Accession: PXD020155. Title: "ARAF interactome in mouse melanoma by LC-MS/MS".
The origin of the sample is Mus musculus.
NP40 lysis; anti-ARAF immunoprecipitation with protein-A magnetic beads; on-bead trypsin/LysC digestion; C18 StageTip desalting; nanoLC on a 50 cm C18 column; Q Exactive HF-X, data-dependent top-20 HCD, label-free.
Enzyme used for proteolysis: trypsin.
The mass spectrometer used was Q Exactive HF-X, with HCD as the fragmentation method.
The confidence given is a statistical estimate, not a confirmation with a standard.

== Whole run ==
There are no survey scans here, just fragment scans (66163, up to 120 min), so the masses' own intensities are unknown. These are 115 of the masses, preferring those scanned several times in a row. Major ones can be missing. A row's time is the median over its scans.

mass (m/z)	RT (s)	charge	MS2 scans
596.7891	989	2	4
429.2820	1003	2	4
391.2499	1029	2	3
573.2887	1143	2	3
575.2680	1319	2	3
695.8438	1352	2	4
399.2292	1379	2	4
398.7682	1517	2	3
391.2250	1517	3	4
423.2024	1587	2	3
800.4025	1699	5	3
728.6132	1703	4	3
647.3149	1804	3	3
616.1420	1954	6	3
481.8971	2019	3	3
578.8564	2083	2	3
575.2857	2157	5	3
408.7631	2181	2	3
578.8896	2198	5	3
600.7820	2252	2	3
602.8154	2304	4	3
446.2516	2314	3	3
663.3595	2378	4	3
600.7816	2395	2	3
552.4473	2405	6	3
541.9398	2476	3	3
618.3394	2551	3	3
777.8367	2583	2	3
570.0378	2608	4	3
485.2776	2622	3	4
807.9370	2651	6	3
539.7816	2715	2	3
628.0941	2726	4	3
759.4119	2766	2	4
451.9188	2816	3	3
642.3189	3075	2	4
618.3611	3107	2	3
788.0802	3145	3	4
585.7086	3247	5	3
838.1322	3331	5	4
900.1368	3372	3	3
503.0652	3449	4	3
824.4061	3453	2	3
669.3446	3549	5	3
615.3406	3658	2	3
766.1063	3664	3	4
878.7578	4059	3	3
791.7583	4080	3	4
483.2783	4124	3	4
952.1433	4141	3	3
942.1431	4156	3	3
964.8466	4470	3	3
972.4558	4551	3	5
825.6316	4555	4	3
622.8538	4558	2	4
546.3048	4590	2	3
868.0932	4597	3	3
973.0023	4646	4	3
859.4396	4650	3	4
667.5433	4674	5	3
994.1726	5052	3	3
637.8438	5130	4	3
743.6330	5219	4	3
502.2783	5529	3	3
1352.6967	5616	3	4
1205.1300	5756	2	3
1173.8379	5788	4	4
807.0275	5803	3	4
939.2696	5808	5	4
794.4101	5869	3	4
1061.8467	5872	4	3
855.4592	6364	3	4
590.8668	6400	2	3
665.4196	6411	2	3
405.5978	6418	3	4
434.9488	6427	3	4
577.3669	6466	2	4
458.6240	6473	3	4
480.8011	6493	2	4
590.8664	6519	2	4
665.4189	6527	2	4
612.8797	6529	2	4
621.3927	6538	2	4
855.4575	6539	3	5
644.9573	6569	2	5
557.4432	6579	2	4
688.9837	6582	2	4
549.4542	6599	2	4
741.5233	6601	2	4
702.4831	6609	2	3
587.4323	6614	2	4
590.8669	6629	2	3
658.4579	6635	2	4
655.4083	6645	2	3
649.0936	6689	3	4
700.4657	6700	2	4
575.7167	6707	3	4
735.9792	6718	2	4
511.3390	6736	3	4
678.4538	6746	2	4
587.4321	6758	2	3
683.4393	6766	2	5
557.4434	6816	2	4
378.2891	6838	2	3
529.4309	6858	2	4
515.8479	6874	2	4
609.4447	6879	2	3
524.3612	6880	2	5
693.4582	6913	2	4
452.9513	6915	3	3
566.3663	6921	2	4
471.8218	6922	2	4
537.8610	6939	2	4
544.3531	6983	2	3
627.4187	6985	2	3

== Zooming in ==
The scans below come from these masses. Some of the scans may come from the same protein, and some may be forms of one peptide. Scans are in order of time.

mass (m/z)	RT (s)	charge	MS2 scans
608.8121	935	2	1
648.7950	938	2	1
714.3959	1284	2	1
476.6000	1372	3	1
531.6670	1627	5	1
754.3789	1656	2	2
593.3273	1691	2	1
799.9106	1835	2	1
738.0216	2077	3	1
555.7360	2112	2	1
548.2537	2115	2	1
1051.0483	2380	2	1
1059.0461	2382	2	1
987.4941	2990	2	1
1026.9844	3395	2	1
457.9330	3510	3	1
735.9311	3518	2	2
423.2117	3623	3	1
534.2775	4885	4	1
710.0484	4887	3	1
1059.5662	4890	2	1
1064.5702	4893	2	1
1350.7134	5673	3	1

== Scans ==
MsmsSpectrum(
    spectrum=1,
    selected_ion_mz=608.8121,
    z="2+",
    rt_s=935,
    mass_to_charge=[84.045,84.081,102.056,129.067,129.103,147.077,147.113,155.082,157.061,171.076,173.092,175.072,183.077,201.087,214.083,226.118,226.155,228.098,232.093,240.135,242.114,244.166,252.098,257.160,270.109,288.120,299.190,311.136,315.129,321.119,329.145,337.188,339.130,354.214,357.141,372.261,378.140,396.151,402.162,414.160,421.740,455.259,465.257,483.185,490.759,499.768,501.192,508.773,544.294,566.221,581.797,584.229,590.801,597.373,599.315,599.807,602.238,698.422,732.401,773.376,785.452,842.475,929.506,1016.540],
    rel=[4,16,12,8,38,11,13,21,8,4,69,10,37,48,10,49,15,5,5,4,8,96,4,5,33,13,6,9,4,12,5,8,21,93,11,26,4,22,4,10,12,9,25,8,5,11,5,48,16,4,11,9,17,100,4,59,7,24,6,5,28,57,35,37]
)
Likeliest peptide: EASSGSTPQKPK, very strong
Protein: Treacle protein (Tcof1, O08784)
Marked peaks:
mz,ion
84.045,E-H2O immonium
84.081,K-NH3 immonium
102.056,a1
129.103,y1-H2O
147.077,internal SS-CO
147.113,y1
157.061,internal SS-H2O
173.092,a2
175.072,internal SS
183.077,b2-H2O
201.087,b2
214.083,internal SSG-H2O
226.118,internal PQ
226.155,y2-H2O
232.093,internal SSG
244.166,y2
257.160,internal QK
270.109,b3-H2O
288.120,b3
354.214,internal PQK
357.141,b4-H2O
372.261,y3
414.160,b5-H2O
421.740,y8++
455.259,internal TPQK
465.257,y9++
499.768,y10-H2O++
501.192,b6-H2O
508.773,y10++
544.294,y11++
597.373,y5
599.807,precursor-H2O++
602.238,b7-H2O
698.422,y6
785.452,y7
842.475,y8
929.506,y9
1016.540,y10

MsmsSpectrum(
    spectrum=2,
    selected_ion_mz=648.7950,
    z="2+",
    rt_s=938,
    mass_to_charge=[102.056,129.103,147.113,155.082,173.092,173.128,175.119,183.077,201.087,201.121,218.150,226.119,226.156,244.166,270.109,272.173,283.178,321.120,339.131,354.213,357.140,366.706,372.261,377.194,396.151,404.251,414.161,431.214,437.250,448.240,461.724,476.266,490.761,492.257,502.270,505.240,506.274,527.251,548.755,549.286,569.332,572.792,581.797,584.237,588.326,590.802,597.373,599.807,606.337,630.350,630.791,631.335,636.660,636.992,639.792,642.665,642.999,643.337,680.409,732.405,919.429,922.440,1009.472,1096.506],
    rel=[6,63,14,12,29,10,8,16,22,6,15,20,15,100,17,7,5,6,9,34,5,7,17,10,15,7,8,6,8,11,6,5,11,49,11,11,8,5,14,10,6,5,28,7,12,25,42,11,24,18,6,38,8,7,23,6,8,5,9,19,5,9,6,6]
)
Relative to scan 1, this peptide measures about 79.97 Da heavier. Recurring here: scan 1's b2, y1, y2, y3 and y5. Moved by the same mass, divided by the ion's charge: that scan's y8 to 922.440, y8++ to 461.724, y9 to 1009.472, y9++ to 505.240, y10 to 1096.506.
Likeliest peptide: EASSGST[+79.9663]PQKPK, strong; EASSGS[+79.9663]TPQKPK, very weak
Localization is not certain.
Protein: Treacle protein (Tcof1, O08784)
Marked peaks (best match):
mz,ion
102.056,a1
129.103,y1-H2O
147.113,y1
173.092,a2
183.077,b2-H2O
201.087,b2
226.156,y2-H2O
244.166,y2
270.109,b3-H2O
354.213,internal PQK
357.140,b4-H2O
372.261,y3
414.161,b5-H2O
461.724,y8++
505.240,y9++
548.755,y10++
597.373,y5
599.807,precursor-H3PO4++
639.792,precursor-H2O++
680.409,y6-H3PO4
922.440,y8
1009.472,y9
1096.506,y10

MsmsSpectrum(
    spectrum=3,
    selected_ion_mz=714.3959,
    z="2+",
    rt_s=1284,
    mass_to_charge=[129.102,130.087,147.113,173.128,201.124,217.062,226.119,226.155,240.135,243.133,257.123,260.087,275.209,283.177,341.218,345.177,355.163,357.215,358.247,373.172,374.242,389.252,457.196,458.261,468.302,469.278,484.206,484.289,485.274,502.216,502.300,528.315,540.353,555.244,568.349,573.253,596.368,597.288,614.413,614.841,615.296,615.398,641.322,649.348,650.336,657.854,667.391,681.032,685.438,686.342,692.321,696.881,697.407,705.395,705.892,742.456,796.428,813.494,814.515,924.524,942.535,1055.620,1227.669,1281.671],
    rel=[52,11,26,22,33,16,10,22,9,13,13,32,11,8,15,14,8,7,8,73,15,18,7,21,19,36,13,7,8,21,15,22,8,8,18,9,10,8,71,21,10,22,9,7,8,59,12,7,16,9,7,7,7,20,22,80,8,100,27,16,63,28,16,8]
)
Likeliest peptide: LSGDLEAGAPKNKK, very strong
Protein: Treacle protein (Tcof1, O08784)
Marked peaks:
mz,ion
129.102,y1-H2O
130.087,y1-NH3
147.113,y1
173.128,a2
201.124,b2
226.119,internal GAP
226.155,internal PK
240.135,b3-H2O
243.133,internal LE
260.087,internal SGD
275.209,y2
345.177,a4
355.163,b4-H2O
373.172,b4
389.252,y3
528.315,y10++
597.288,b6-H2O
615.296,b6
649.348,y13-NH3++
657.854,y13++
685.438,y6
686.342,b7
705.395,precursor-H2O++
705.892,precursor-H2O++ isotope
742.456,y7
813.494,y8
924.524,y9-H2O
942.535,y9
1055.620,y10
1227.669,y12
1281.671,b13

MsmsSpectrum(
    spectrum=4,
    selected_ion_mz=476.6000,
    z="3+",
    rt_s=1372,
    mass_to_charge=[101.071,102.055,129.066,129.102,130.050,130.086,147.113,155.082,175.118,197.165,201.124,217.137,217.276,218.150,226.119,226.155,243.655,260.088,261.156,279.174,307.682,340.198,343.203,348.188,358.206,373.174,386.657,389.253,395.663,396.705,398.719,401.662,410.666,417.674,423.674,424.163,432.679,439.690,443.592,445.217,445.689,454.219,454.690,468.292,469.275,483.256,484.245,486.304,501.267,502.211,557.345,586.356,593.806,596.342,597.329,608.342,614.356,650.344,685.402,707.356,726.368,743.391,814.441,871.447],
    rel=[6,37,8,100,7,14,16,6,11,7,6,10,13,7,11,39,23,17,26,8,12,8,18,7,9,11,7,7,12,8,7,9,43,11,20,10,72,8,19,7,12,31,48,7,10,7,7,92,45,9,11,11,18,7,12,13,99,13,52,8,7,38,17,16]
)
Likeliest peptide: KLSGDLEAGAPKNK, very strong
Protein: Treacle protein (Tcof1, O08784)
Marked peaks:
mz,ion
101.071,internal AG-CO
102.055,E immonium
129.066,internal AG
129.102,y1-H2O
130.086,y1-NH3
147.113,y1
201.124,internal LS
226.119,internal GAP
226.155,internal PK
243.655,y4++
260.088,internal SGD
261.156,y2
279.174,y5++
307.682,b6++
340.198,internal PKN
343.203,y7++
373.174,internal LSGD
389.253,y3
398.719,b8-H2O++
468.292,y4-H2O
469.275,y4-NH3
483.256,b5-H2O
484.245,b5-NH3
486.304,y4
501.267,b5
557.345,y5
586.356,a6
593.806,y12++
596.342,b6-H2O
597.329,b6-NH3
614.356,b6
650.344,y13++
685.402,y7
726.368,b7-NH3
743.391,b7
814.441,b8
871.447,b9

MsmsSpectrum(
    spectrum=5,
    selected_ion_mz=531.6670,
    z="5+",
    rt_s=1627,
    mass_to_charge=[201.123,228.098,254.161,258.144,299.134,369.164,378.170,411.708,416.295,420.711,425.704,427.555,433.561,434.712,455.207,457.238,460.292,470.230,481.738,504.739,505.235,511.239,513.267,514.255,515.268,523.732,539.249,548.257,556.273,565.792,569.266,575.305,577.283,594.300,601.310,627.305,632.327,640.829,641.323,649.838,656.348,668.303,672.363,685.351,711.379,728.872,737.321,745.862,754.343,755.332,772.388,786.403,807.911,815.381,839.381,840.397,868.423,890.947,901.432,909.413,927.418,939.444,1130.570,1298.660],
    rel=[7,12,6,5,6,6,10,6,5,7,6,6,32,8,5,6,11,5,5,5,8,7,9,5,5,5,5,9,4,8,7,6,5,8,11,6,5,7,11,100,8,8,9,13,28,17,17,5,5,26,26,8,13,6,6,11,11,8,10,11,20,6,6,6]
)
Likeliest peptide: ATPRPDSN[+0.9840]SLASSAPATKDNPDGKQK, strong
Protein: Treacle protein (Tcof1, O08784)
Marked peaks:
mz,ion
201.123,internal SL
254.161,internal PR
258.144,y2-NH3
433.561,y12+++
455.207,b9-H2O++
457.238,y13+++
460.292,y4
513.267,internal PATKD
515.268,y9++
556.273,b11++
565.792,y10++
575.305,y5
601.310,y11++
627.305,internal PATKDN
640.829,y12-H2O++
641.323,y12-NH3++
649.838,y12++
672.363,y6
685.351,y13++
728.872,y14++
754.343,b16-NH3++
772.388,y15++
786.403,y7
807.911,y16++
840.397,b8
868.423,b18-H2O++
901.432,y8
909.413,b9-H2O
927.418,b9
1130.570,y10
1298.660,y12

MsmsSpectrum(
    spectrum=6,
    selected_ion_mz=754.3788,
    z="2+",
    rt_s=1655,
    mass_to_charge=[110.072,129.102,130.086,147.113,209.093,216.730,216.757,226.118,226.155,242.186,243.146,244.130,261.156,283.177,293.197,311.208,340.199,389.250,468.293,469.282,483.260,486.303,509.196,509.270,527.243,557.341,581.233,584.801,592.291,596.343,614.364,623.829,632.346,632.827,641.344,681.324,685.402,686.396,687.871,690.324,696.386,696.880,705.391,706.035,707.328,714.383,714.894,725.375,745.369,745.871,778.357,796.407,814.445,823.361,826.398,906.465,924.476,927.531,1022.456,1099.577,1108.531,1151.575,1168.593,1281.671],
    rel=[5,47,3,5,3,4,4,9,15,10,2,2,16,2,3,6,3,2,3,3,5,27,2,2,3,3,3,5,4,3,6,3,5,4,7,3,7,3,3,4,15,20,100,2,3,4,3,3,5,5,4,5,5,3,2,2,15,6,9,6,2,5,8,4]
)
Compared with scan 4, this peptide measures about 79.96 Da heavier. Recurring here: scan 4's y1, y2, y3, y4, y5 and y7. Moved by the same mass, divided by the ion's charge: that scan's b5 to 581.233, b7 to 823.361, y13++ to 690.324.
Likeliest peptide: KLS[+79.9663]GDLEAGAPKNK, very strong
Protein: Treacle protein (Tcof1, O08784)
Marked peaks:
mz,ion
129.102,y1-H2O
130.086,y1-NH3
147.113,y1
226.118,internal GAP
226.155,internal PK
242.186,b2
243.146,y2-H2O
244.130,y2-NH3
261.156,y2
311.208,b3-H3PO4
340.199,internal PKN
389.250,y3
468.293,y4-H2O
469.282,y4-NH3
483.260,b5-H3PO4
486.303,y4
557.341,y5
581.233,b5
584.801,y12-H3PO4++
596.343,b6-H3PO4
614.364,y6
632.346,b13-H3PO4++
641.344,y13-H3PO4++
681.324,b13++
685.402,y7
690.324,y13++
705.391,precursor-H3PO4++
725.375,b7-H3PO4
745.369,precursor-H2O++
745.871,precursor-NH3++
814.445,y8
823.361,b7
924.476,b10-H3PO4
927.531,y9
1022.456,b10
1099.577,y11
1168.593,y12-H3PO4
1281.671,y13-H3PO4

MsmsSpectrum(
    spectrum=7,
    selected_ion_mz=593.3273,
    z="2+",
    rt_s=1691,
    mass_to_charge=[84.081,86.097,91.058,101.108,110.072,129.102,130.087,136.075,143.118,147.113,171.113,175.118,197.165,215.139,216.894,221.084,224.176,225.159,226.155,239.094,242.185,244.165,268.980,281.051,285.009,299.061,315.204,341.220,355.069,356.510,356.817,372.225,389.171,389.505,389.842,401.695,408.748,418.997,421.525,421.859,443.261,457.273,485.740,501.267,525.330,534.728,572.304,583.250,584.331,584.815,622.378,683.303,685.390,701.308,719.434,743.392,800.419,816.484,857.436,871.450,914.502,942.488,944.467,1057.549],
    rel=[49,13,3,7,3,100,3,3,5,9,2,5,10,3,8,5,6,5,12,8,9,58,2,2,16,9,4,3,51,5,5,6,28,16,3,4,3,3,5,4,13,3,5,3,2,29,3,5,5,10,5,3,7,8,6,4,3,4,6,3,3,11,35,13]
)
Against scan 4, the neutral mass is about 242.14 Da lighter. Shared peaks include that scan's b5, b7, b9 and y1. Moved by the same mass: scan 4's y4 to 244.165 (y2 here), y5 to 315.204 (y3 here), y7 to 443.261 (y5 here).
Likeliest peptide: KLSGDLEAGAPK, very strong
Protein: Treacle protein (Tcof1, O08784)
Marked peaks:
mz,ion
84.081,K-NH3 immonium
86.097,L/I immonium
101.108,a1
129.102,y1-H2O
130.087,y1-NH3
147.113,y1
224.176,b2-H2O
225.159,b2-NH3
226.155,y2-H2O
242.185,b2
244.165,y2
315.204,y3
372.225,y4
443.261,y5
501.267,b5
572.304,y6
584.815,precursor-NH3++
685.390,y7
743.392,b7
800.419,y8
857.436,y9
871.450,b9
942.488,b10
944.467,y10
1057.549,y11

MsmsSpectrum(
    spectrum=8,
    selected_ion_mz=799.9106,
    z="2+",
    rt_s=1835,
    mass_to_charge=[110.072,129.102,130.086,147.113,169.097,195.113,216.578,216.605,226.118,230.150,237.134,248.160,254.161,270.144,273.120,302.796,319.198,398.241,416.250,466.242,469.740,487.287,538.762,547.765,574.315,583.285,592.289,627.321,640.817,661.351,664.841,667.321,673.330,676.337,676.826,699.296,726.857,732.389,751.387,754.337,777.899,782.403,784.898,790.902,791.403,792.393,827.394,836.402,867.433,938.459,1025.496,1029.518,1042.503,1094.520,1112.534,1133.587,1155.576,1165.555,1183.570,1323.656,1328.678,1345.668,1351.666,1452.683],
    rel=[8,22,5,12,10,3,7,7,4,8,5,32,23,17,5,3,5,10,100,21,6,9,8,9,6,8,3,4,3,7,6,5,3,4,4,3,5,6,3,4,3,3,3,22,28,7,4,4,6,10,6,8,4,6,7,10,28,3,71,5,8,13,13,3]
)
Likeliest peptide: PRPDSNSLASSAPATK, very strong
Protein: Treacle protein (Tcof1, O08784)
Marked peaks:
mz,ion
129.102,y1-H2O
130.086,y1-NH3
147.113,y1
169.097,internal AP
230.150,y2-H2O
237.134,b2-NH3
248.160,y2
254.161,b2
270.144,internal PAT
319.198,y3
398.241,y4-H2O
416.250,y4
466.242,b4
469.740,b9++
487.287,y5
547.765,b11-H2O++
574.315,y6
583.285,b12-H2O++
592.289,b12++
640.817,b13++
661.351,y7
667.321,b6
673.330,y14++
676.337,b14++
726.857,b15++
732.389,y8
751.387,y15++
754.337,b7
790.902,precursor-H2O++
791.403,precursor-NH3++
867.433,b8
938.459,b9
1025.496,b10
1029.518,y11-NH3
1094.520,b11-H2O
1112.534,b11
1133.587,y12
1155.576,a12
1165.555,b12-H2O
1183.570,b12
1345.668,y14
1351.666,b14

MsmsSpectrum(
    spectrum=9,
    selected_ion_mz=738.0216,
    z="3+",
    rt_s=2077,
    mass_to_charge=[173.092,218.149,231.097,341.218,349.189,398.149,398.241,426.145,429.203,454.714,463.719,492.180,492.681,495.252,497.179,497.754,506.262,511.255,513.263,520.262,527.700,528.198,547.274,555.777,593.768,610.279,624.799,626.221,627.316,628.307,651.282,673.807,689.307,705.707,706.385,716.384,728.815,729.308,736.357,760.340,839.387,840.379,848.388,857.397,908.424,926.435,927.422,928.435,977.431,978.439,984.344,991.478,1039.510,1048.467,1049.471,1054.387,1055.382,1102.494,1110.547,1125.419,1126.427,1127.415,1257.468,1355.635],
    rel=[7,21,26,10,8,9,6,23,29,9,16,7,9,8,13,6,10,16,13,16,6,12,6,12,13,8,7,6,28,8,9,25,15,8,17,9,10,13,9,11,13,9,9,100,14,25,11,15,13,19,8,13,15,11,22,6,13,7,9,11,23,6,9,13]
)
Likeliest peptide: ATPRPDSNSLASSAPATKDNPD, strong
Protein: Treacle protein (Tcof1, O08784)
Marked peaks:
mz,ion
173.092,b2
231.097,y2
398.241,internal PATK
429.203,y8++
454.714,b9-H2O++
463.719,b9++
511.255,b10-H2O++
513.263,internal PATKD
520.262,b10++
547.274,b11-NH3++
555.777,b11++
689.307,y6
760.340,y7
839.387,b8
840.379,y8-NH3
857.397,y8
908.424,b9-H2O
926.435,b9
928.435,y9
991.478,b20++
1039.510,b10
1102.494,y11
1110.547,b11
1355.635,b14

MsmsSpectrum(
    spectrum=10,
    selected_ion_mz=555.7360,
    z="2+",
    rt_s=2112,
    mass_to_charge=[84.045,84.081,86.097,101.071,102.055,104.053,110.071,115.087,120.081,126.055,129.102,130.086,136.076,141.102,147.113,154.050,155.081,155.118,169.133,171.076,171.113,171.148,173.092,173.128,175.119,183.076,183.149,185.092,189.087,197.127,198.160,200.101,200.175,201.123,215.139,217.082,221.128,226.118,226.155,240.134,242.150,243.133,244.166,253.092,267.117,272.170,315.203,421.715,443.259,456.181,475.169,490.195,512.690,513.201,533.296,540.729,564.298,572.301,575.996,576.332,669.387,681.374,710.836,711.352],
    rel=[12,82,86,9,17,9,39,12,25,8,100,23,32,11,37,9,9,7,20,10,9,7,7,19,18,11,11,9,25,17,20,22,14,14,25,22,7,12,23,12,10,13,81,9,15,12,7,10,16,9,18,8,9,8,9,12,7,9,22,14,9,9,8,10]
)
Against scan 7, the neutral mass is about 75.18 Da lighter. Recurring here: that scan's y1, y2, y3, y5 and y6.
Likeliest peptide: LSGDLEAGAPK and an iron(III) ion in place of three protons (+52.911 Da), position not fixed by the fragments, strong
Protein: Treacle protein (Tcof1, O08784)
Marked peaks:
mz,ion
84.045,E-H2O immonium
84.081,K-NH3 immonium
86.097,L/I immonium
102.055,E immonium
129.102,y1-H2O
130.086,y1-NH3
147.113,y1
173.128,a2
200.101,internal AGA
201.123,b2
226.118,internal GAP
226.155,y2-H2O
240.134,b3-H2O
244.166,y2
315.203,y3
443.259,y5
572.301,y6

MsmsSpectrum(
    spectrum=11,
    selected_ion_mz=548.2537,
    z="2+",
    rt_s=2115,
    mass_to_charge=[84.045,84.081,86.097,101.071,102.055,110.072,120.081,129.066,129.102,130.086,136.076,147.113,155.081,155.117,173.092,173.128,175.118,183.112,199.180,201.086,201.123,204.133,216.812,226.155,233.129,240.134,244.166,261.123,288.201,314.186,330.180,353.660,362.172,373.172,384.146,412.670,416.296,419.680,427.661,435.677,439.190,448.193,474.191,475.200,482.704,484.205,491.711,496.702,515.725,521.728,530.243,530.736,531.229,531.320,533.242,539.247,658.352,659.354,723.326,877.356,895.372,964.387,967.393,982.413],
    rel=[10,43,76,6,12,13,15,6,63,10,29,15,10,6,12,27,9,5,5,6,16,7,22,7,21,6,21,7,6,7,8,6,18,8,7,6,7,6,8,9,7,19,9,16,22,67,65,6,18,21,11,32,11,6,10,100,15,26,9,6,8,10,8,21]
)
Relative to scan 10, the neutral mass is about 14.96 Da lighter. The peaks in common include that scan's b2, y1 and y2.
Likeliest peptide: LSGDLEAGAPK plus a calcium ion in place of two protons (+37.947 Da), site not determined, strong
Protein: Treacle protein (Tcof1, O08784)
Marked peaks:
mz,ion
84.081,K-NH3 immonium
86.097,L/I immonium
101.071,internal AG-CO
129.066,internal AG
129.102,y1-H2O
130.086,y1-NH3
147.113,y1
173.128,a2
183.112,b2-H2O
201.123,b2
226.155,y2-H2O
240.134,b3-H2O
244.166,y2
353.660,y7-NH3++
362.172,y7++
373.172,b4
419.680,y8++
439.190,y9-H2O++
448.193,y9++
482.704,y10-H2O++
491.711,y10++
539.247,precursor-H2O++
723.326,y7
877.356,y9-H2O
895.372,y9
964.387,y10-H2O
982.413,y10

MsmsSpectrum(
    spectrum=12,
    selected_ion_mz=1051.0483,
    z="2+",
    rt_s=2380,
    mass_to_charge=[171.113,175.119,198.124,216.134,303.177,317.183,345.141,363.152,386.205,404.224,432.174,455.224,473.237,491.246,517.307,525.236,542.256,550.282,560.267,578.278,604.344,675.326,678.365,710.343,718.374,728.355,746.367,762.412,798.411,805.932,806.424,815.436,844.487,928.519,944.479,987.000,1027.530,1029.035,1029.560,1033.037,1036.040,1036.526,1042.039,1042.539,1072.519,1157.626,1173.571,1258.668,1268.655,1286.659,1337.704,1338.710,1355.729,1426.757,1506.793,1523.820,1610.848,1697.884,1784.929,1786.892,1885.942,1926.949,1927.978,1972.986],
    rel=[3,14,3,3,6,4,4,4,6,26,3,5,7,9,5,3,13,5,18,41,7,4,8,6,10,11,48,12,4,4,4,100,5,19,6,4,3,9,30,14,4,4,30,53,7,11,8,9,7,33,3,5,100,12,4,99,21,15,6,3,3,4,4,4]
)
Likeliest peptide: KSTSSSPAPTQTLPNSITQR, very strong
Protein: Treacle protein (Tcof1, O08784)
Marked peaks:
mz,ion
175.119,y1
198.124,b2-H2O
216.134,b2
303.177,y2
317.183,b3
363.152,internal STSS
386.205,b4-H2O
404.224,y3
473.237,b5-H2O
491.246,b5
517.307,y4
550.282,a6
560.267,b6-H2O
578.278,b6
604.344,y5
675.326,b7
678.365,y12++
718.374,y6
728.355,b8-H2O
746.367,b8
762.412,y14++
798.411,y7-NH3
805.932,y15++
815.436,y7
928.519,y8
944.479,b10
987.000,y19++
1029.560,y9
1042.039,precursor-H2O++
1042.539,precursor-NH3++
1072.519,b11
1157.626,y10
1173.571,b12
1258.668,y11
1268.655,b13-H2O
1286.659,b13
1337.704,y12-H2O
1338.710,y12-NH3
1355.729,y12
1426.757,y13
1506.793,y14-NH3
1523.820,y14
1610.848,y15
1697.884,b17
1784.929,y17
1885.942,y18
1926.949,b19
1972.986,y19

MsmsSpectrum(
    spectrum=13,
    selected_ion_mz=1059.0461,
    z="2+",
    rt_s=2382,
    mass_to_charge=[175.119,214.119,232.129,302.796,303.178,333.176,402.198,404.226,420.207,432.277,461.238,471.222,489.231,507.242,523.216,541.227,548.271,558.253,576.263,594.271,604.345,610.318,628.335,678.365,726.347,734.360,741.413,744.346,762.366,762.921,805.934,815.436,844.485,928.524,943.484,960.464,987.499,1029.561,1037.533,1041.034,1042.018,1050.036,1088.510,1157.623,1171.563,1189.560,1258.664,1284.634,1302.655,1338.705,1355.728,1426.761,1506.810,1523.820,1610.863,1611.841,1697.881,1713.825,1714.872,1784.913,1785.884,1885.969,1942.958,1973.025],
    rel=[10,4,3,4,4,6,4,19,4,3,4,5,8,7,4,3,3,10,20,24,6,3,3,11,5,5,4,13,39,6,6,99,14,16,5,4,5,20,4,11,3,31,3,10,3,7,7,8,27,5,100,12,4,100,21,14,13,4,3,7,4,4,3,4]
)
Likeliest peptide: unassigned

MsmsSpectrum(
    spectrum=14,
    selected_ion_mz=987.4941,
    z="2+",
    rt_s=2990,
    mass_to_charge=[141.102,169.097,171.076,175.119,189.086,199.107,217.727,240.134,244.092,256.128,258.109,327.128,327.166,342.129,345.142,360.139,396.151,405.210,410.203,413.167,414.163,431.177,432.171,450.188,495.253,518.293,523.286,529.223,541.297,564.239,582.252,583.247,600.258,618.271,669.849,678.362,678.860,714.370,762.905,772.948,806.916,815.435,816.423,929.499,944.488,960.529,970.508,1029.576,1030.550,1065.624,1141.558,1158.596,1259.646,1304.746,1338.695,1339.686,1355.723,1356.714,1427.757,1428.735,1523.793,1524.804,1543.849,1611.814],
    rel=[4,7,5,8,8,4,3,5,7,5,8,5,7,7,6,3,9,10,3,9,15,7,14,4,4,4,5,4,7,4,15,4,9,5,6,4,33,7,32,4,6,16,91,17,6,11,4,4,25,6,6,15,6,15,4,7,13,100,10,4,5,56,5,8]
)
Likeliest peptide: STSSSPAPTQTLPNSITQ[+0.9840]R, strong
Protein: Treacle protein (Tcof1, O08784)
Marked peaks:
mz,ion
141.102,internal PA-CO
169.097,internal PA
171.076,b2-H2O
175.119,y1
189.086,b2
199.107,internal PT
256.128,internal SPA
258.109,b3-H2O
327.166,internal PTQ
345.142,b4-H2O
405.210,y3
432.171,b5-H2O
450.188,b5
495.253,internal PAPTQ
518.293,y4
529.223,b6-H2O
541.297,internal PTQTL
600.258,b7-H2O
618.271,b7
669.849,y12-H2O++
678.860,y12++
714.370,y13++
762.905,y14++
816.423,y7
929.499,y8
1030.550,y9
1158.596,y10
1259.646,y11
1338.695,y12-H2O
1339.686,y12-NH3
1356.714,y12
1427.757,y13
1524.804,y14
1611.814,y15

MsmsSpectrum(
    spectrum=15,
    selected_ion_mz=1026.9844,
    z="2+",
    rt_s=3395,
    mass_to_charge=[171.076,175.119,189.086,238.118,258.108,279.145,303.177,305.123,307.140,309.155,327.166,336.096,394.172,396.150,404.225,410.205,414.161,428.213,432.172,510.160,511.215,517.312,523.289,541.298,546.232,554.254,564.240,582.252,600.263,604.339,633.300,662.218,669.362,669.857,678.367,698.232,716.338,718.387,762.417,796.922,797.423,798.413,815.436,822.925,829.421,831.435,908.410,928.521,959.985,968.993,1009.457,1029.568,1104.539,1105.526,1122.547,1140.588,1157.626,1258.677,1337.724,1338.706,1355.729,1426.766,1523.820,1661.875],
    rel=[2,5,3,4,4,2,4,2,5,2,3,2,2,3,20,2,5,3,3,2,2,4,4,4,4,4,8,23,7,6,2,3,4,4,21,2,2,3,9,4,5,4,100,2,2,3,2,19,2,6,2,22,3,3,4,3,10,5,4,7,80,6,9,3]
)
Against scan 12, the neutral mass is about 48.13 Da lighter. The peaks in common include scan 12's y9, y10, y11, y12, y12++, y13, y14 and y14++.
Likeliest peptide: STSSS[+79.9663]PAPTQTLPNSITQR, strong
Protein: Treacle protein (Tcof1, O08784)
Marked peaks:
mz,ion
171.076,b2-H2O
175.119,y1
189.086,b2
258.108,b3-H2O
303.177,y2
309.155,internal PTQ-H2O
327.166,internal PTQ
336.096,internal S[+79.9663]PA
404.225,y3
428.213,internal PTQT
432.172,b5-H3PO4
517.312,y4
541.298,internal PTQTL
600.263,b7-H3PO4
604.339,y5
669.362,y12-H2O++
669.857,y12-NH3++
678.367,y12++
718.387,y6
762.417,y14++
796.922,y15-H3PO4++
797.423,y7-H2O
798.413,y7-NH3
815.436,y7
928.521,y8
1029.568,y9
1157.626,y10
1258.677,y11
1337.724,y12-H2O
1338.706,y12-NH3
1355.729,y12
1426.766,y13
1523.820,y14

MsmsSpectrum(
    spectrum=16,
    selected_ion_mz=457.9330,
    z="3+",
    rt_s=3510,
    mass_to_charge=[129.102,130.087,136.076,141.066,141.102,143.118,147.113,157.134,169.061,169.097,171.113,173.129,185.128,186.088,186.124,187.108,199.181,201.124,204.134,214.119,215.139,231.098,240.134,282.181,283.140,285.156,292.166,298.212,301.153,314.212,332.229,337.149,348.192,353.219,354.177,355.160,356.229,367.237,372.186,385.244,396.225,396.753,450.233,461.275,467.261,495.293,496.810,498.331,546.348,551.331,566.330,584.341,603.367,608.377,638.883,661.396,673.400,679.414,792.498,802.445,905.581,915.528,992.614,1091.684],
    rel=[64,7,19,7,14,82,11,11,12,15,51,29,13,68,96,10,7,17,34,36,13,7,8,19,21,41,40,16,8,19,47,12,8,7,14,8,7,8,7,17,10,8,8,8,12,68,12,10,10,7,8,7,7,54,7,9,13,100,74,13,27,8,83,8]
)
Likeliest peptide: LTELLEQERLK, strong
Protein: Treacle protein (Tcof1, O08784)
Marked peaks:
mz,ion
129.102,y1-H2O
130.087,y1-NH3
147.113,y1
215.139,b2
673.400,y5
802.445,y6
915.528,y7

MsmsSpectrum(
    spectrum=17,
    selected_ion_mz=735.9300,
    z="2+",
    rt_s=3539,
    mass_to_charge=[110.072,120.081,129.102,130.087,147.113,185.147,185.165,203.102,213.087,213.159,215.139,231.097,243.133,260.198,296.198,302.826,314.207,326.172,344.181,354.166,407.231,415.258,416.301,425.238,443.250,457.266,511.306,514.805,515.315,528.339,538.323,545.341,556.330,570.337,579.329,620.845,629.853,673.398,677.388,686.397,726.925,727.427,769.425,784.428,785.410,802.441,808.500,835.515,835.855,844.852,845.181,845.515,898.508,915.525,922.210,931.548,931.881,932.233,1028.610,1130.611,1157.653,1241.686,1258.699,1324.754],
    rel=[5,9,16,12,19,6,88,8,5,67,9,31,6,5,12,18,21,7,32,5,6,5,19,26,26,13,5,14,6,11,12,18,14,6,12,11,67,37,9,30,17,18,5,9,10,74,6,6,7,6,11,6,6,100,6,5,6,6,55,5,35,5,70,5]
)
Compared with scan 16, the neutral mass is about 99.07 Da heavier. The peaks in common include scan 16's y1, y5, y6 and y7. Shifted by that mass: scan 16's b2 to 314.207 (b3 here).
Likeliest peptide: VLTELLEQERLK, very strong
Protein: Treacle protein (Tcof1, O08784)
Marked peaks:
mz,ion
129.102,y1-H2O
130.087,y1-NH3
147.113,y1
185.165,a2
203.102,internal TE-CO
213.087,internal TE-H2O
213.159,b2
215.139,internal LT
231.097,internal TE
243.133,internal EL
260.198,y2
296.198,b3-H2O
314.207,b3
326.172,internal LTE-H2O
344.181,internal LTE
415.258,a4
416.301,y3
425.238,b4-H2O
443.250,b4
457.266,internal LTEL
514.805,y8++
528.339,a5
538.323,b5-H2O
545.341,y4
556.330,b5
579.329,y9++
620.845,y10-H2O++
629.853,y10++
673.398,y5
677.388,y11-H2O++
686.397,y11++
726.925,precursor-H2O++
727.427,precursor-H2O++ isotope
784.428,y6-H2O
785.410,y6-NH3
802.441,y6
915.525,y7
1028.610,y8
1157.653,y9
1258.699,y10
1324.754,b11

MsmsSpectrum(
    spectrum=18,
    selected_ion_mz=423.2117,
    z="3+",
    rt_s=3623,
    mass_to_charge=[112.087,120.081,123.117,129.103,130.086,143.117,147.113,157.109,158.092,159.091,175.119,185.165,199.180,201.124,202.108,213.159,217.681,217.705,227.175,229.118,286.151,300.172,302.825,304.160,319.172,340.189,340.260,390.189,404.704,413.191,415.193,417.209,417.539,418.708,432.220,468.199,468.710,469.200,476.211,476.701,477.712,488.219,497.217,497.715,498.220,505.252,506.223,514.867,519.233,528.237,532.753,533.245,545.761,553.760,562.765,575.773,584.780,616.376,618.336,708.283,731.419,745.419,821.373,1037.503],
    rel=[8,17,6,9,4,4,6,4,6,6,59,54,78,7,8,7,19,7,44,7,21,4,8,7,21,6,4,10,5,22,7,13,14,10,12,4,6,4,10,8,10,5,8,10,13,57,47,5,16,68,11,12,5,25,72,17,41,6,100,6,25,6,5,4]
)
Compared with scan 17, the neutral mass is about 203.23 Da lighter. The peaks in common include scan 17's b2. Shifted by that mass, divided by the ion's charge: scan 17's y8++ to 413.191 (y6++ here), y9++ to 477.712 (y7++ here), y10++ to 528.237 (y8++ here), y11++ to 584.780 (y9++ here).
Likeliest peptide: VLTELLEQER and a calcium ion in place of two protons (+37.947 Da), position not fixed by the fragments, strong
Protein: Treacle protein (Tcof1, O08784)
Marked peaks:
mz,ion
112.087,R-NH3 immonium
157.109,y1-H2O
158.092,y1-NH3
175.119,y1
185.165,a2
213.159,b2
286.151,y2-H2O
304.160,y2
390.189,y9+++
413.191,y6++
415.193,y3-NH3
417.209,precursor-H2O+++
417.539,precursor-NH3+++
432.220,y3
468.710,y7-H2O++
469.200,y7-NH3++
477.712,y7++
519.233,y8-H2O++
528.237,y8++
575.773,y9-H2O++
584.780,y9++

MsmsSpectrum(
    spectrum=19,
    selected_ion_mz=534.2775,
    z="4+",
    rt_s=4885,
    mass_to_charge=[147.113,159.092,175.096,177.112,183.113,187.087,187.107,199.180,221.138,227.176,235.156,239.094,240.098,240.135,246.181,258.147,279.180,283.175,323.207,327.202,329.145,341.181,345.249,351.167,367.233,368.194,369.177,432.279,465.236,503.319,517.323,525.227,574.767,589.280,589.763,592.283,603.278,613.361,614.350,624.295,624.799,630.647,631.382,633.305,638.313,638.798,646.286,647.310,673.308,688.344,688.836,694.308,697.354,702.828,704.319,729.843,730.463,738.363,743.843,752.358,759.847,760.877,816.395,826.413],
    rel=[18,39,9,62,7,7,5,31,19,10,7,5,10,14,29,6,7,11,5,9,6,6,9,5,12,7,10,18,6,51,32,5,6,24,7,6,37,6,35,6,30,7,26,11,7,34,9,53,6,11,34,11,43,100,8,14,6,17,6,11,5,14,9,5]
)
Likeliest peptide: LLEQAWPLSEAQVQASVVK with a calcium ion in place of two protons (+37.947 Da); the site is not settled, strong
Protein: Treacle protein (Tcof1, O08784)
Marked peaks:
mz,ion
147.113,y1
159.092,W immonium
199.180,a2
227.176,b2
240.135,internal ASV-H2O
246.181,y2
258.147,internal ASV
329.145,internal EQA
345.249,y3
432.279,y4
503.319,y5
592.283,y11++
613.361,y6-H2O
614.350,y6-NH3
631.382,y6
688.344,y13-H2O++
688.836,y13-NH3++
697.354,y13++

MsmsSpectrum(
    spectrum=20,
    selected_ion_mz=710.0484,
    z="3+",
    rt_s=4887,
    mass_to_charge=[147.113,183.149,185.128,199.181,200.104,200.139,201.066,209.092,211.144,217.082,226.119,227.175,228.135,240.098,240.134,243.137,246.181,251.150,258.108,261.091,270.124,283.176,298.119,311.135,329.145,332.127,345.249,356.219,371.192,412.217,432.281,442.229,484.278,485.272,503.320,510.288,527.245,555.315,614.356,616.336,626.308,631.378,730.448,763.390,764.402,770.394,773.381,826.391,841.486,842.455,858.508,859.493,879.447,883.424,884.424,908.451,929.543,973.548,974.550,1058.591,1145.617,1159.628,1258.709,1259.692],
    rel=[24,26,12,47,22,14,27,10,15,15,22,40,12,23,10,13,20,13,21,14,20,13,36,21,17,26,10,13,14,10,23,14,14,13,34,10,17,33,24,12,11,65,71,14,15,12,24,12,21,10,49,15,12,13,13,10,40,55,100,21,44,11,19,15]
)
Against scan 19, this peptide measures about 5.96 Da lighter. Recurring here: scan 19's b2, y1, y2, y3, y4, y5 and y6.
Likeliest peptide: LLEQAW[+31.9898]PLSEAQVQASVVK, strong
Protein: Treacle protein (Tcof1, O08784)
Marked peaks:
mz,ion
147.113,y1
183.149,internal PL-CO
199.181,a2
200.104,internal QA
200.139,internal QV-CO
211.144,internal PL
217.082,internal SE
227.175,b2
228.135,internal QV
240.098,internal EQ-H2O
246.181,y2
258.108,internal EQ
311.135,internal EQA-H2O
329.145,internal EQA
345.249,y3
356.219,b3
371.192,internal LEQ
432.281,y4
442.229,internal LEQA
484.278,b4
503.320,y5
555.315,b5
614.356,y6-NH3
631.378,y6
730.448,y7
773.381,b6
841.486,y8-NH3
858.508,y8
929.543,y9
1058.591,y10
1145.617,y11
1258.709,y12

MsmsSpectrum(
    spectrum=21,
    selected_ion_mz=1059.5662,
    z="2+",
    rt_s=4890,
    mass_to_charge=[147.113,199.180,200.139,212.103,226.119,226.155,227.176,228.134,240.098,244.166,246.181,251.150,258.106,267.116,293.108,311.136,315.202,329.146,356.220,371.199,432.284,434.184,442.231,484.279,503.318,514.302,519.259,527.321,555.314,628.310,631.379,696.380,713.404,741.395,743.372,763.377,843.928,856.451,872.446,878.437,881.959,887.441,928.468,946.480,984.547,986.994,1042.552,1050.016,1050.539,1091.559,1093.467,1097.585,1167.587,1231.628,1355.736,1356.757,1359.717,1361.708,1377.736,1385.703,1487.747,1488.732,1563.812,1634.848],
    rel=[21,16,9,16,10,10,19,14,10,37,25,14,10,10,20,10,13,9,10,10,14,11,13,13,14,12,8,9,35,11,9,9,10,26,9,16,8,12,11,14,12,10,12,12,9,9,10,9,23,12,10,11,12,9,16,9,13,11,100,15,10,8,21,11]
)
Against scan 20, the neutral mass is about 10.01 Da lighter. The peaks in common include scan 20's b3, b4, b5, y1, y2, y4, y5 and y6.
Likeliest peptide: LLEQAWPLSEAQVQASVVK plus a sodium ion in place of a proton (+21.982 Da), site not determined, strong
Protein: Treacle protein (Tcof1, O08784)
Marked peaks:
mz,ion
147.113,y1
199.180,a2
200.139,internal QV-CO
227.176,b2
228.134,internal QV
246.181,y2
311.136,internal EQA-H2O
329.146,internal EQA
356.220,b3
432.284,y4
442.231,internal LEQA
484.279,b4
503.318,y5
527.321,a5
555.314,b5
631.379,y6
741.395,b6
881.959,y16++
946.480,y17++
1167.587,y11
1359.717,y13-H2O
1377.736,y13
1487.747,b13
1563.812,y14
1634.848,y15

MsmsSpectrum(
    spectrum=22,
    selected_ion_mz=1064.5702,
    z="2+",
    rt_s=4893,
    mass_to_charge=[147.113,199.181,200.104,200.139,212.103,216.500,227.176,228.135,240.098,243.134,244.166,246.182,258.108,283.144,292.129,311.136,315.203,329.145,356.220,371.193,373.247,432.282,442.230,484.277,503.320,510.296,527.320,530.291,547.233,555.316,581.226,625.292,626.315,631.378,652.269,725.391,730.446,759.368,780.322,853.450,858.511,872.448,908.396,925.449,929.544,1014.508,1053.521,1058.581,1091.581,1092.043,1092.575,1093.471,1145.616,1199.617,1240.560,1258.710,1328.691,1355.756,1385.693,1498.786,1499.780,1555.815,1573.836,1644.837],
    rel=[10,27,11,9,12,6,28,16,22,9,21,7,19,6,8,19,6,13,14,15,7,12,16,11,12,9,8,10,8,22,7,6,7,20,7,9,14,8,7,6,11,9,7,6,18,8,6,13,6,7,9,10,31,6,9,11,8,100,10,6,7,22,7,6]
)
The same neutral mass as scan 20, at another charge and at about the same time. Shared peaks include scan 20's y5, y6, y7, y8, y9, y10, y11 and y12.
Likeliest peptide: LLEQAW[+31.9898]PLSEAQVQASVVK, strong
Protein: Treacle protein (Tcof1, O08784)
Marked peaks:
mz,ion
147.113,y1
199.181,a2
200.104,internal QA
200.139,internal QV-CO
227.176,b2
228.135,internal QV
240.098,internal EQ-H2O
243.134,internal LE
246.182,y2
258.108,internal EQ
311.136,internal EQA-H2O
329.145,internal EQA
356.220,b3
371.193,internal LEQ
432.282,y4
442.230,internal LEQA
484.277,b4
503.320,y5
527.320,a5
555.316,b5
626.315,internal PLSEAQ
631.378,y6
730.446,y7
858.511,y8
929.544,y9
1053.521,b9-NH3
1058.581,y10
1145.616,y11
1258.710,y12
1355.756,y13
1555.815,y14-H2O
1573.836,y14

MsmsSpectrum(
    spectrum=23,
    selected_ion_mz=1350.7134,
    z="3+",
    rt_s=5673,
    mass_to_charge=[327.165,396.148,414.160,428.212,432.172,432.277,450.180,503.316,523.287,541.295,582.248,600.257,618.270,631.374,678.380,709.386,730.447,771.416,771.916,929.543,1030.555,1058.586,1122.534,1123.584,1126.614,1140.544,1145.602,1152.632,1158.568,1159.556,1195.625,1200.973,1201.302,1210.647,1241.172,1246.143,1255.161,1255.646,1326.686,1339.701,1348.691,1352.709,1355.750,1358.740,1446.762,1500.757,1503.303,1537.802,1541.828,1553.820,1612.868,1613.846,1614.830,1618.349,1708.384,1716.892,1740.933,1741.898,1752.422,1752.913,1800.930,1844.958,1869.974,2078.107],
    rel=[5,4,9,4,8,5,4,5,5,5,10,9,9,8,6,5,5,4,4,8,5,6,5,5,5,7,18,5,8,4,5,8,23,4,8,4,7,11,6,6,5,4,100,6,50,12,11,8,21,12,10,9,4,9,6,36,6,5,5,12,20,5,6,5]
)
Against scan 19, the neutral mass is about 1916.04 Da heavier. Recurring here: scan 19's y4, y5 and y6.
Likeliest peptide: STSSSPAPTQTLPNSITQRLLEQAWPLSEAQVQASVVK, very strong
Protein: Treacle protein (Tcof1, O08784)
Marked peaks:
mz,ion
327.165,internal PTQ
428.212,internal PTQT
432.172,b5-H2O
432.277,y4
450.180,b5
503.316,y5
541.295,internal PTQTL
600.257,b7-H2O
618.270,b7
631.374,y6
678.380,y13++
730.447,y7
771.416,y14++
771.916,y14++ isotope
929.543,y9
1058.586,y10
1126.614,y20++
1140.544,b12-H2O
1145.602,y11
1158.568,b12
1210.647,b23-H2O++
1241.172,y22++
1246.143,b24-H2O++
1255.161,b24++
1339.701,b25-NH3++
1355.750,y13
1446.762,y26++
1503.303,y27++
1541.828,y14
1553.820,y28++
1612.868,y15
1708.384,y31-NH3++
1740.933,y16
1752.422,y32++
1752.913,y32++ isotope
1800.930,b34-H2O++
1844.958,b35-NH3++
1869.974,y17
2078.107,y19-H2O

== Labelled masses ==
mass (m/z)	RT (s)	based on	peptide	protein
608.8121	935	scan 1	EASSGSTPQKPK	Tcof1
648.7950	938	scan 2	EASSGST[+79.9663]PQKPK (site uncertain)	Tcof1
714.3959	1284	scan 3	LSGDLEAGAPKNKK	Tcof1
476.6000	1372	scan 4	KLSGDLEAGAPKNK	Tcof1
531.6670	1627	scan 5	ATPRPDSN[+0.9840]SLASSAPATKDNPDGKQK	Tcof1
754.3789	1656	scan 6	KLS[+79.9663]GDLEAGAPKNK	Tcof1
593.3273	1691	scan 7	KLSGDLEAGAPK	Tcof1
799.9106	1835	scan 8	PRPDSNSLASSAPATK	Tcof1
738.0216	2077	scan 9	ATPRPDSNSLASSAPATKDNPD	Tcof1
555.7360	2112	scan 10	LSGDLEAGAPK and an iron(III) ion in place of three protons (+52.911 Da), position not fixed by the fragments	Tcof1
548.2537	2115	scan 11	LSGDLEAGAPK and a calcium ion in place of two protons (+37.947 Da), position not fixed by the fragments	Tcof1
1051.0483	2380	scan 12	KSTSSSPAPTQTLPNSITQR	Tcof1
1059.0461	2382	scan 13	no label	-
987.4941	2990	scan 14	STSSSPAPTQTLPNSITQ[+0.9840]R	Tcof1
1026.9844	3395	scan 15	STSSS[+79.9663]PAPTQTLPNSITQR	Tcof1
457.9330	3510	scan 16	LTELLEQERLK	Tcof1
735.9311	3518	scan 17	VLTELLEQERLK	Tcof1
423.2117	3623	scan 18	VLTELLEQER plus a calcium ion in place of two protons (+37.947 Da), site not determined	Tcof1
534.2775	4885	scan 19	LLEQAWPLSEAQVQASVVK plus a calcium ion in place of two protons (+37.947 Da), site not determined	Tcof1
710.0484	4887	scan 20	LLEQAW[+31.9898]PLSEAQVQASVVK	Tcof1
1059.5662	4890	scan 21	LLEQAWPLSEAQVQASVVK and a sodium ion in place of a proton (+21.982 Da), position not fixed by the fragments	Tcof1
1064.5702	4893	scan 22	LLEQAW[+31.9898]PLSEAQVQASVVK	Tcof1
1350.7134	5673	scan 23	STSSSPAPTQTLPNSITQRLLEQAWPLSEAQVQASVVK	Tcof1

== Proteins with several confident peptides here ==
- Scans 1, 2, 3, 4, 5, 6, 7, 8, 9, 10, 11, 12, 14, 15, 16, 17, 18, 19, 20, 21, 22 and 23: 15 peptides of Treacle protein (Tcof1, O08784). These scans cover residues 1065-1090, 1108-1119, 1123-1173 and 1189-1203 of its 1320 residues.